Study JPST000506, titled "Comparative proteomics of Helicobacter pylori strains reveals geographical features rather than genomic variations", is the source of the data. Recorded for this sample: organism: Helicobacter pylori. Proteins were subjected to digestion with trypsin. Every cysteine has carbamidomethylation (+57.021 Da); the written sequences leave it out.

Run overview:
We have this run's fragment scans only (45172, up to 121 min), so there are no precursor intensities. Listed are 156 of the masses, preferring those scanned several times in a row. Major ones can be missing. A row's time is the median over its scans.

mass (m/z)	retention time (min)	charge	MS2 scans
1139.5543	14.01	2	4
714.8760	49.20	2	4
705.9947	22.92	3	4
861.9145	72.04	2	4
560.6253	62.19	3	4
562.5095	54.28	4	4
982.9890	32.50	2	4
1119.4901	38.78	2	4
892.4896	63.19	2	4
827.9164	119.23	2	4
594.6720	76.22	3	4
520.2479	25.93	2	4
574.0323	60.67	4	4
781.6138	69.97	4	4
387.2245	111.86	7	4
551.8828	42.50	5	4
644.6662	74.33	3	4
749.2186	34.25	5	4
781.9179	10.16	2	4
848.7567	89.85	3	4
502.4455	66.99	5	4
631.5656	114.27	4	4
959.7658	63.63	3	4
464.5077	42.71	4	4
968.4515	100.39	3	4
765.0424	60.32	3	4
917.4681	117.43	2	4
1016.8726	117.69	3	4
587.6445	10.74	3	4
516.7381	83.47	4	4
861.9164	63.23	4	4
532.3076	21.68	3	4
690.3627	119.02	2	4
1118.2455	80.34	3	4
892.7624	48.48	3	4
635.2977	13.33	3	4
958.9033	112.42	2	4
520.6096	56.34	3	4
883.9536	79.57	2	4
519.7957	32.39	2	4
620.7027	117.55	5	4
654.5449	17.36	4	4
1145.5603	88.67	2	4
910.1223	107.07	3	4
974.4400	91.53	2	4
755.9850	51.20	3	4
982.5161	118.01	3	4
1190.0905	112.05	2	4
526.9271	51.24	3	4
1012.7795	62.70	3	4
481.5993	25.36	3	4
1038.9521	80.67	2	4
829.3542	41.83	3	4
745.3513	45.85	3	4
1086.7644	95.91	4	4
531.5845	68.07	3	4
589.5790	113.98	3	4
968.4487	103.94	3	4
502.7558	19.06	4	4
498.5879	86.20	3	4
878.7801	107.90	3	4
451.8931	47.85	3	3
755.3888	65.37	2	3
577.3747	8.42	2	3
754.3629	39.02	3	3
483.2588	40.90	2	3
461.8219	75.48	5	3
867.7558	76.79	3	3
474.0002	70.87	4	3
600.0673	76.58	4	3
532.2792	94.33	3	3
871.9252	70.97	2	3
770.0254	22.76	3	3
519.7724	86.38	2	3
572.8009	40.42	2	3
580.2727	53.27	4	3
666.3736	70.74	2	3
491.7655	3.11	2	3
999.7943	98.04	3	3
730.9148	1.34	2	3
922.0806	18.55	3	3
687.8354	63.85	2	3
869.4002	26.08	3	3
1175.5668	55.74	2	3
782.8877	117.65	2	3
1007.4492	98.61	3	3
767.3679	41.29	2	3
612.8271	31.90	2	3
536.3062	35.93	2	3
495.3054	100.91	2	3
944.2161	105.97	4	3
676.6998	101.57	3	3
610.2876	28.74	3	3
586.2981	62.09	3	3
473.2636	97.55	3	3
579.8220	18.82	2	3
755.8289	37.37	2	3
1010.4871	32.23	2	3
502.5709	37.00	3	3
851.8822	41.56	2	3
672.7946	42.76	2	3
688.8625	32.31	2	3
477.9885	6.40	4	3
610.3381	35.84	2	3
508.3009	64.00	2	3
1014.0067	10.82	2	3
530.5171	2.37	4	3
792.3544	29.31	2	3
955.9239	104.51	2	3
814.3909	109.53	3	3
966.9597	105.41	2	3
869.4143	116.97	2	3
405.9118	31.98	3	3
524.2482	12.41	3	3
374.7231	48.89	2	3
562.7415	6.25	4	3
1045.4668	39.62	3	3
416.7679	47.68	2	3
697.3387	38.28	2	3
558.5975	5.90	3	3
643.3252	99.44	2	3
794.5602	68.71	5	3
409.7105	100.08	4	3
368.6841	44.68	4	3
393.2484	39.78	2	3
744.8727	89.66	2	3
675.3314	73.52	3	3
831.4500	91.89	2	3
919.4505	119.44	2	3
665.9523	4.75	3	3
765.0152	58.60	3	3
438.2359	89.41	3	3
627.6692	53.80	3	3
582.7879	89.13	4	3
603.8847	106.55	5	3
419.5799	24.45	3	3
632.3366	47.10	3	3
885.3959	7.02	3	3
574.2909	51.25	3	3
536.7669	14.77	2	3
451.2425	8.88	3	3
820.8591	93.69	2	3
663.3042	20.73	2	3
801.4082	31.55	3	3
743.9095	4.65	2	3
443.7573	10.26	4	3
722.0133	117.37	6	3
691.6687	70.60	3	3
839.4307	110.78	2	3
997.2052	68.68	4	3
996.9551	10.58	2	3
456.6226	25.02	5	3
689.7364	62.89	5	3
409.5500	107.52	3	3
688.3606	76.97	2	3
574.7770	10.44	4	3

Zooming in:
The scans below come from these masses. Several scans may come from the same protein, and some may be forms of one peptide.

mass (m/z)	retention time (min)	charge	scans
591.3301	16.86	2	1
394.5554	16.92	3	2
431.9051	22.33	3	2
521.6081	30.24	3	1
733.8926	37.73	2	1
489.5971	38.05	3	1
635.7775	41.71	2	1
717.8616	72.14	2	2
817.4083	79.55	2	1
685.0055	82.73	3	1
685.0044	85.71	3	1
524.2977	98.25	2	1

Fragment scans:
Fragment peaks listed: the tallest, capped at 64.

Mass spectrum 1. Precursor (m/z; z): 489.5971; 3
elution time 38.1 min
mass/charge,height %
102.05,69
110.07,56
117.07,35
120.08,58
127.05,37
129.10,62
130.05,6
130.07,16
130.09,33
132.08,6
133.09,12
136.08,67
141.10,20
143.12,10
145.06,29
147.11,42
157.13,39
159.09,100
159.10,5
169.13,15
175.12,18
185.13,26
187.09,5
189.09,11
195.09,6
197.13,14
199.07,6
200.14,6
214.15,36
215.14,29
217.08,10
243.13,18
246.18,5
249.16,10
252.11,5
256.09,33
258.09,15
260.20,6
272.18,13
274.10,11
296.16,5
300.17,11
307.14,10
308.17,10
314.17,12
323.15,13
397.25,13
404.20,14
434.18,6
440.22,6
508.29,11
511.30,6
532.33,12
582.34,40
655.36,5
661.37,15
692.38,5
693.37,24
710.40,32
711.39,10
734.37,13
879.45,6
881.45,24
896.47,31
Best hit: GSELALWQANHIK
Confidence: very strong
Protein: Porphobilinogen deaminase (hemC, A0A7K1NYD1)
Peak assignments: y1 = 147.11 | y2 = 260.20 | y3 = 397.25 | y4 = 511.30 | y5 = 582.34 | y6 = 710.40 | y7 = 896.47 | b2 = 145.06 | b3 = 274.10 | y1-H2O = 129.10 | y1-NH3 = 130.09 | y6-NH3 = 693.37 | y7-NH3 = 879.45 | b2-H2O = 127.05 | b3-H2O = 256.09 | b5-H2O = 440.22 | a2 = 117.07 | internal LA-CO = 157.13 | internal LA = 185.13 | internal SE-CO = 189.09 | internal SE-H2O = 199.07 | internal EL-CO = 215.14 | internal SE = 217.08 | internal EL = 243.13 | internal NH = 252.11 | internal LW-CO = 272.18 | internal ELA-H2O = 296.16 | internal LW = 300.17 | internal ELA = 314.17 | internal ANH = 323.15 | immonium E = 102.05 | immonium H = 110.07 | immonium W = 159.09

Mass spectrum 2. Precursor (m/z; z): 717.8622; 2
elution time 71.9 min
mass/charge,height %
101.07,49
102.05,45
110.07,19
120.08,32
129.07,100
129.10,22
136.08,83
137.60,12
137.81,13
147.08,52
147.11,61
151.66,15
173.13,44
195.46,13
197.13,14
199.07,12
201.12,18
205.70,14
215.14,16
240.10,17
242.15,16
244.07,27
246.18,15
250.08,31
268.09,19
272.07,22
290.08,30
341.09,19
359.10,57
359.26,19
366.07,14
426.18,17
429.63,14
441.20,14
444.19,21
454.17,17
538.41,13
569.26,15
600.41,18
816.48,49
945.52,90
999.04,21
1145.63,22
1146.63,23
Best hit: ECSIESEIQIVK
Confidence: very strong
Protein: Porphobilinogen deaminase (hemC, A0A7K1NYD1)
Peak assignments: y1 = 147.11 | y2 = 246.18 | y3 = 359.26 | y5 = 600.41 | y7 = 816.48 | y8 = 945.52 | y10 = 1145.63 | b2 = 290.08 | y1-H2O = 129.10 | b2-H2O = 272.07 | b3-H2O = 359.10 | a1 = 102.05 | immonium Q = 101.07 | y10 13C = 1146.63

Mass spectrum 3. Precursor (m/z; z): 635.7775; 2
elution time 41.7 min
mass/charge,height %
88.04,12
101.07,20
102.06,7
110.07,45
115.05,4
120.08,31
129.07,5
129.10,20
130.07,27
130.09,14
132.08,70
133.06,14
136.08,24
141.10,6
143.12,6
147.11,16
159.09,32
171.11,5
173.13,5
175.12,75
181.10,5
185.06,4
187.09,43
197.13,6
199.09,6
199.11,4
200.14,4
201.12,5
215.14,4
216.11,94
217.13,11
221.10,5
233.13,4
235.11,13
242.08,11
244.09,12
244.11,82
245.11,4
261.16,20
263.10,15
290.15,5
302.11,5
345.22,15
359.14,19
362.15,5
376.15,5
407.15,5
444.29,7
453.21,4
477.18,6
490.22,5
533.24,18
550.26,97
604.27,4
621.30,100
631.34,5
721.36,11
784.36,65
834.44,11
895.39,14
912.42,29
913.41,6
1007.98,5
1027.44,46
Best hit: GWDQYAPYDR
Confidence: very strong
Protein: Protein-L-isoaspartate O-methyltransferase (pcm, A0AAE7DVS3)
Peak assignments: y1 = 175.12 | y2 = 290.15 | y3 = 453.21 | y4 = 550.26 | y5 = 621.30 | y6 = 784.36 | y7 = 912.42 | y8 = 1027.44 | b2 = 244.11 | b3 = 359.14 | y4-NH3 = 533.24 | y5-NH3 = 604.27 | y7-NH3 = 895.39 | a2 = 216.11 | internal YA = 235.11 | internal WD = 302.11 | internal PYD = 376.15 | internal DQY = 407.15 | immonium D = 88.04 | immonium Q = 101.07 | immonium Y = 136.08 | immonium W = 159.09

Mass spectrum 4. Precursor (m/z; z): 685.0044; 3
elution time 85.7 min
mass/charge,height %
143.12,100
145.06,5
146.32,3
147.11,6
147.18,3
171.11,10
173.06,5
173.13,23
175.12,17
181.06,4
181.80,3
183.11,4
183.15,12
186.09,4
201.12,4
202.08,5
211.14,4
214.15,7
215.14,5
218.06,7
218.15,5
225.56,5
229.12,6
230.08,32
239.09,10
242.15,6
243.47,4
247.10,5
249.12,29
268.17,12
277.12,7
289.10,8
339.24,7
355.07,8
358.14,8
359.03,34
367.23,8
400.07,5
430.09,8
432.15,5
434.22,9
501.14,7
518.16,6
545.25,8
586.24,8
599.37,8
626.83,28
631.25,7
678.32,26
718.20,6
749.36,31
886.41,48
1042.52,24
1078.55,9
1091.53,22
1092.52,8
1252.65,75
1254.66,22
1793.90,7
Best hit: GLN[Deamidated]GGCQIPIGVHASLMGDR
Confidence: strong
Protein: Porphobilinogen deaminase (hemC, A0A7K1NYD1)
Peak assignments: y1 = 175.12 | y6 = 678.32 | y7 = 749.36 | y8 = 886.41 | y12 = 1252.65 | y12++ = 626.83 | b2 = 171.11 | a2 = 143.12 | internal N[Deamidated]G-CO = 145.06 | internal N[Deamidated]G = 173.06 | internal SL-CO = 173.13 | internal SL-H2O = 183.11 | internal IP-CO = 183.15 | internal SL = 201.12 | internal IP = 211.14 | internal QI-CO = 214.15 | internal GC = 218.06 | internal LN[Deamidated] = 229.12 | internal N[Deamidated]GG = 230.08 | internal QI = 242.15 | internal PIG = 268.17 | internal CQ = 289.10 | internal PIGV = 367.23

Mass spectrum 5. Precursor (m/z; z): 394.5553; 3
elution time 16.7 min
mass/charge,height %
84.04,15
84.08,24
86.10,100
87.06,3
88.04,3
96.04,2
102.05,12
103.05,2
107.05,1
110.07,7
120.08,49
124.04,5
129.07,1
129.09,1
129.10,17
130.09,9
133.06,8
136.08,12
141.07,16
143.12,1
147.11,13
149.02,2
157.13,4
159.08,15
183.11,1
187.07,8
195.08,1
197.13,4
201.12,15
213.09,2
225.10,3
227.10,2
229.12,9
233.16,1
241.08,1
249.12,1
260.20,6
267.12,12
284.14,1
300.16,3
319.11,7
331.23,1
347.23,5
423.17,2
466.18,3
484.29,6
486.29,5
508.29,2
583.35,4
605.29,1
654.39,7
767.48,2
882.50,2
Best hit: GEIDLAVHSLK
Confidence: very strong
Protein: Porphobilinogen deaminase (hemC, A0A7K1NYD1)
Peak assignments: y1 = 147.11 | y2 = 260.20 | y3 = 347.23 | y4 = 484.29 | y5 = 583.35 | y6 = 654.39 | y7 = 767.48 | y8 = 882.50 | b2 = 187.07 | b3 = 300.16 | y1-H2O = 129.10 | y1-NH3 = 130.09 | a2 = 159.08 | internal SL-H2O = 183.11 | internal SL = 201.12 | internal HS = 225.10 | internal ID = 229.12 | immonium E-H2O = 84.04 | immonium K-NH3 = 84.08 | immonium L/I = 86.10 | immonium D = 88.04 | immonium E = 102.05 | immonium H = 110.07

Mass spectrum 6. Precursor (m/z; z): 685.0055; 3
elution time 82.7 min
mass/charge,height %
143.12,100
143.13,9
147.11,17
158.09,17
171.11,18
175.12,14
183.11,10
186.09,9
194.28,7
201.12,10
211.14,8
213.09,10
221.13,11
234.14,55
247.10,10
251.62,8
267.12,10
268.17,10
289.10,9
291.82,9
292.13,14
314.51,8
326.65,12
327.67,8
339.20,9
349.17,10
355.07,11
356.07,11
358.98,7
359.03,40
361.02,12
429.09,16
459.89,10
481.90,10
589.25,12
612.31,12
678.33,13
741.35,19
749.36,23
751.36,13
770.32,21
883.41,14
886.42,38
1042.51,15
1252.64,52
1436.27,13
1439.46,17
The same precursor as scan 4, but 3 min earlier. The peaks in common include that scan's b2, y1, y6, y7, y8 and y12.
Best hit: GLN[Deamidated]GGCQIPIGVHASLMGDR
Confidence: strong
Protein: Porphobilinogen deaminase (hemC, A0A7K1NYD1)
Peak assignments: y1 = 175.12 | y6 = 678.33 | y7 = 749.36 | y8 = 886.42 | y10 = 1042.51 | y12 = 1252.64 | b2 = 171.11 | y1-NH3 = 158.09 | a2 = 143.12 | internal PIG = 268.17 | internal QIP = 339.20

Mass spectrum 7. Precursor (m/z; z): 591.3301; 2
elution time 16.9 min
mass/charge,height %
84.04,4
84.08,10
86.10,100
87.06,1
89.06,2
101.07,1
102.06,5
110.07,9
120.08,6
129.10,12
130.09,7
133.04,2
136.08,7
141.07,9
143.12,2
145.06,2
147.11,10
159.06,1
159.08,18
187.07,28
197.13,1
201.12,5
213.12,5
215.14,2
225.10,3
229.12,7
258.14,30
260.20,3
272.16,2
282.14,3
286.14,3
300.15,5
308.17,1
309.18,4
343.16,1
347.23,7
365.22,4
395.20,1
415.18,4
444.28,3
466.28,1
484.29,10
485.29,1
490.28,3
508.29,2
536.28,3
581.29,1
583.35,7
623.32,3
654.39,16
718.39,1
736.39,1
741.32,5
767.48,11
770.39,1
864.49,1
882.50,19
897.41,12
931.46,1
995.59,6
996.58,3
The same neutral mass as scan 5, at another charge and at about the same time. The peaks in common include scan 5's y1, y2, y3, y4, y5, y6, y7 and y8.
Best hit: GEIDLAVHSLK
Confidence: very strong
Protein: Porphobilinogen deaminase (hemC, A0A7K1NYD1)
Peak assignments: y1 = 147.11 | y2 = 260.20 | y3 = 347.23 | y4 = 484.29 | y5 = 583.35 | y6 = 654.39 | y7 = 767.48 | y8 = 882.50 | y9 = 995.59 | b2 = 187.07 | b3 = 300.15 | b4 = 415.18 | y1-H2O = 129.10 | y1-NH3 = 130.09 | y4-H2O = 466.28 | y8-H2O = 864.49 | b3-H2O = 282.14 | b6-H2O = 581.29 | a2 = 159.08 | a3 = 272.16 | internal SL = 201.12 | internal HS = 225.10 | internal ID = 229.12 | internal AVH = 308.17 | immonium E-H2O = 84.04 | immonium K-NH3 = 84.08 | immonium L/I = 86.10 | immonium E = 102.06 | immonium H = 110.07

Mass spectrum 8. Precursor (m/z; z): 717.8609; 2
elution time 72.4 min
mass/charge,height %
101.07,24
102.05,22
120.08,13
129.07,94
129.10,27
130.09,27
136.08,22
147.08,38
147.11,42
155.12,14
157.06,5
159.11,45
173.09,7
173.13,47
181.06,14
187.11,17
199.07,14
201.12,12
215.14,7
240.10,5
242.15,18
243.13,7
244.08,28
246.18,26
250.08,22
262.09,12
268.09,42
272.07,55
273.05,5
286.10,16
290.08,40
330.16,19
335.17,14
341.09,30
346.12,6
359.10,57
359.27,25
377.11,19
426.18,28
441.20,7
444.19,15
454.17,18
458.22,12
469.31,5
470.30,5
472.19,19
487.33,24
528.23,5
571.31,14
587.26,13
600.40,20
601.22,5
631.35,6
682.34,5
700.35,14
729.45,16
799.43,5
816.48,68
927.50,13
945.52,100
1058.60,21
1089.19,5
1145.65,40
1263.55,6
Same precursor as scan 2. The peaks in common include scan 2's b2, y1, y2, y3, y5, y7, y8 and y10.
Best hit: ECSIESEIQIVK
Confidence: very strong
Protein: Porphobilinogen deaminase (hemC, A0A7K1NYD1)
Peak assignments: y1 = 147.11 | y2 = 246.18 | y3 = 359.27 | y4 = 487.33 | y5 = 600.40 | y6 = 729.45 | y7 = 816.48 | y8 = 945.52 | y9 = 1058.60 | y10 = 1145.65 | b2 = 290.08 | b3 = 377.11 | y1-H2O = 129.10 | y1-NH3 = 130.09 | y4-H2O = 469.31 | y4-NH3 = 470.30 | y8-H2O = 927.50 | b2-H2O = 272.07 | b3-H2O = 359.10 | b4-H2O = 472.19 | a1 = 102.05 | a2 = 262.09 | internal SI-CO = 173.13 | internal SI = 201.12 | internal IE-CO = 215.14 | internal IQ = 242.15 | internal IE = 243.13 | internal SIE = 330.16 | internal ESE = 346.12 | internal SEIQ = 458.22 | immonium Q = 101.07

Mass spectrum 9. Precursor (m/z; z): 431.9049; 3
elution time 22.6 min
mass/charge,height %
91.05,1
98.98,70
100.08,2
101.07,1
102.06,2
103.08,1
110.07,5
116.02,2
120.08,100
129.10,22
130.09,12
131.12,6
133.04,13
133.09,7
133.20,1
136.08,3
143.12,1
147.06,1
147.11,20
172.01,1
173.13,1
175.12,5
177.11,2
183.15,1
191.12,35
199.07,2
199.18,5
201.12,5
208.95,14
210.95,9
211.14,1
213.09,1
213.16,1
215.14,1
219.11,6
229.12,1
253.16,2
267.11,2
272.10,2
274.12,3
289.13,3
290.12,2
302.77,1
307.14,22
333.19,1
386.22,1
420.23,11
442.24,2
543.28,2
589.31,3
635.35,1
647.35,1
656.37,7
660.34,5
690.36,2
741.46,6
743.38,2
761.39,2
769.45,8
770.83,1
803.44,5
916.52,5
Best hit: AFLRGDTLLCK
Confidence: very strong
Protein: Uncharacterized protein (B0X64_08865, A0A0L0Q0X5)
Peak assignments: y1 = 147.11 | y2 = 307.14 | y3 = 420.23 | b2 = 219.11 | b6 = 660.34 | b7 = 761.39 | y1-H2O = 129.10 | y1-NH3 = 130.09 | y2-H2O = 289.13 | y2-NH3 = 290.12 | b7-H2O = 743.38 | a2 = 191.12 | precursor++ = 647.35 | internal TL = 215.14 | internal LC = 274.12 | internal LRGD = 442.24 | immonium F = 120.08 | immonium C(cam) = 133.04

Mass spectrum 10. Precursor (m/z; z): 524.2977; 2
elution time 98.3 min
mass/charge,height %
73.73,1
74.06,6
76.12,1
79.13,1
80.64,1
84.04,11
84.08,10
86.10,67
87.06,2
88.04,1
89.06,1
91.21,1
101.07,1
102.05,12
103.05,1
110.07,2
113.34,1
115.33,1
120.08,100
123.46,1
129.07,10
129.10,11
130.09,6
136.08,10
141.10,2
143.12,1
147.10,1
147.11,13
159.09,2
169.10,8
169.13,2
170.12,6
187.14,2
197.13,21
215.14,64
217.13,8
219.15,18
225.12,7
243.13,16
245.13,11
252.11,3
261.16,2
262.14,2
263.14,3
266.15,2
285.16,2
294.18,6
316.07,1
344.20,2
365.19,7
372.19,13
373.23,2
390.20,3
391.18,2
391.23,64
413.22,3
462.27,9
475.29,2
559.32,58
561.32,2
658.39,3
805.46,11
Best hit: EIFVPAPFK
Confidence: very strong
Protein: a variant or close relative of Protein-L-isoaspartate O-methyltransferase (pcm, A0AAE7DVS3)
Peak assignments: y1 = 147.11 | y2 = 294.18 | y3 = 391.23 | y4 = 462.27 | y5 = 559.32 | y6 = 658.39 | y7 = 805.46 | b2 = 243.13 | b3 = 390.20 | y1-H2O = 129.10 | y1-NH3 = 130.09 | y3-H2O = 373.23 | b2-H2O = 225.12 | b3-H2O = 372.19 | a1 = 102.05 | a2 = 215.14 | internal PA-CO = 141.10 | internal PA = 169.10 | internal VP-CO = 169.13 | internal VP = 197.13 | internal PF-CO = 217.13 | internal PF = 245.13 | internal PAP = 266.15 | internal FVP = 344.20 | internal PAPF = 413.22 | immonium E-H2O = 84.04 | immonium K-NH3 = 84.08 | immonium L/I = 86.10 | immonium F = 120.08

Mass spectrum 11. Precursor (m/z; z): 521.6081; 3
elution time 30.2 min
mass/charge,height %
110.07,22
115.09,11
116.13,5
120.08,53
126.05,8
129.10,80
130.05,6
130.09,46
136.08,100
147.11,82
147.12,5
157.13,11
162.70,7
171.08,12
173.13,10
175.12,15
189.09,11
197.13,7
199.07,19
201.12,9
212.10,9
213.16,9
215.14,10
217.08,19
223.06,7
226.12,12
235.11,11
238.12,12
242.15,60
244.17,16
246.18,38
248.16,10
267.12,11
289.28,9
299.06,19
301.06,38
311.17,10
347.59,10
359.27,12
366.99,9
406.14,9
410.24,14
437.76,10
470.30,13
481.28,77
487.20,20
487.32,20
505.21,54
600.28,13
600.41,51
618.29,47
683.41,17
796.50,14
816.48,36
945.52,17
Against scan 2, this peptide measures about 128.09 Da heavier. The peaks in common include scan 2's y1, y2, y3, y5, y7 and y8.
Best hit: KECSIESEIQIVK
Confidence: very strong
Protein: Porphobilinogen deaminase (hemC, A0A7K1NYD1)
Peak assignments: y1 = 147.11 | y2 = 246.18 | y3 = 359.27 | y4 = 487.32 | y4++ = 244.17 | y5 = 600.41 | y7 = 816.48 | y8 = 945.52 | b4 = 505.21 | b5 = 618.29 | y1-H2O = 129.10 | y1-NH3 = 130.09 | y4-NH3 = 470.30 | b4-H2O = 487.20 | b5-H2O = 600.28

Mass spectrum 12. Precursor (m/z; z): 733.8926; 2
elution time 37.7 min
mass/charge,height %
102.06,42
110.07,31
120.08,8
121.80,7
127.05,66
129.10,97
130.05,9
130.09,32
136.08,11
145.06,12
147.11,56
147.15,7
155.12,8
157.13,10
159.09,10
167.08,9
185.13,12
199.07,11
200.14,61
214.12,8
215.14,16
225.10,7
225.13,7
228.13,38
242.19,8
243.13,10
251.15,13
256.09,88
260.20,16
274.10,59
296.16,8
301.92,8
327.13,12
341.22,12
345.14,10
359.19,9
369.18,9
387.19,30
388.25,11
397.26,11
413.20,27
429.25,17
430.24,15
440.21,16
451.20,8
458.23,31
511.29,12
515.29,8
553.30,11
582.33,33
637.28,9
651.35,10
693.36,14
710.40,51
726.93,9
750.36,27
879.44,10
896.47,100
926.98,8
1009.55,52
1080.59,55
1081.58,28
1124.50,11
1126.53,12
Same neutral mass as scan 1, in a different charge state and at about the same time. Recurring here: scan 1's b3, y1, y2, y3, y4, y5, y6 and y7.
Best hit: GSELALWQANHIK
Confidence: very strong
Protein: Porphobilinogen deaminase (hemC, A0A7K1NYD1)
Peak assignments: y1 = 147.11 | y2 = 260.20 | y3 = 397.26 | y4 = 511.29 | y5 = 582.33 | y6 = 710.40 | y7 = 896.47 | y8 = 1009.55 | y9 = 1080.59 | b2 = 145.06 | b3 = 274.10 | b4 = 387.19 | b5 = 458.23 | y1-H2O = 129.10 | y1-NH3 = 130.09 | y2-H2O = 242.19 | y6-NH3 = 693.36 | y7-NH3 = 879.44 | b2-H2O = 127.05 | b3-H2O = 256.09 | b4-H2O = 369.18 | b5-H2O = 440.21 | b6-H2O = 553.30 | a4 = 359.19 | internal LA-CO = 157.13 | internal LA = 185.13 | internal EL-CO = 215.14 | internal EL = 243.13 | internal HI = 251.15 | immonium E = 102.06 | immonium H = 110.07 | immonium W = 159.09

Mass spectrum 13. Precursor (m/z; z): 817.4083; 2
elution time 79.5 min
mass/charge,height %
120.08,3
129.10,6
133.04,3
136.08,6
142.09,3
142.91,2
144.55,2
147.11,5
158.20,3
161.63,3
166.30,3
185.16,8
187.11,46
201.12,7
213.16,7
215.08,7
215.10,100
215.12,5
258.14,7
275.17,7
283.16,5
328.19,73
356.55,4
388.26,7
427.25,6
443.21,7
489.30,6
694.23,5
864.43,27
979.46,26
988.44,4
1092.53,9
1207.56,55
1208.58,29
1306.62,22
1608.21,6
Best hit: DVLVDLDSCQTLQK
Confidence: very strong
Protein: Uncharacterized protein (B0X64_08865, A0A0L0Q0X5)
Peak assignments: y1 = 147.11 | y2 = 275.17 | y3 = 388.26 | y4 = 489.30 | y7 = 864.43 | y8 = 979.46 | y9 = 1092.53 | y10 = 1207.56 | y11 = 1306.62 | b2 = 215.10 | b3 = 328.19 | b4 = 427.25 | y1-H2O = 129.10 | y2-NH3 = 258.14 | a2 = 187.11 | internal VL-CO = 185.16 | internal VL = 213.16 | internal VDLD = 443.21 | immonium C(cam) = 133.04

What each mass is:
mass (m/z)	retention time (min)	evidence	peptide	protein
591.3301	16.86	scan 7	GEIDLAVHSLK	hemC
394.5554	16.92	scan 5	GEIDLAVHSLK	hemC
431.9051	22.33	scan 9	AFLRGDTLLCK	Uncharacterized protein (A0A0L0Q0X5)
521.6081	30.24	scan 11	KECSIESEIQIVK	hemC
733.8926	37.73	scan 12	GSELALWQANHIK	hemC
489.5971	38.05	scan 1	GSELALWQANHIK	hemC
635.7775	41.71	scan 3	GWDQYAPYDR	pcm
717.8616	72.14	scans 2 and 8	ECSIESEIQIVK	hemC
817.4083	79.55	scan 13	DVLVDLDSCQTLQK	Uncharacterized protein (A0A0L0Q0X5)
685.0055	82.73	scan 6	GLN[Deamidated]GGCQIPIGVHASLMGDR	hemC
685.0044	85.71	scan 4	GLN[Deamidated]GGCQIPIGVHASLMGDR	hemC
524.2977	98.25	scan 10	EIFVPAPFK	a variant or close relative of pcm

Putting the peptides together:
- Scans 1, 2, 4, 5, 6, 7, 8, 11 and 12: 5 peptides of Porphobilinogen deaminase (hemC, A0A7K1NYD1). These scans cover residues 10-22, 27-39, 70-80 and 234-253 of its 306 residues.
- Scans 3 and 10: 2 peptides of Protein-L-isoaspartate O-methyltransferase (pcm, A0AAE7DVS3) or of its close relatives.
- Scans 9 and 13: 2 peptides of Uncharacterized protein (B0X64_08865, A0A0L0Q0X5). These scans cover residues 63-73 and 101-114 of its 121 residues.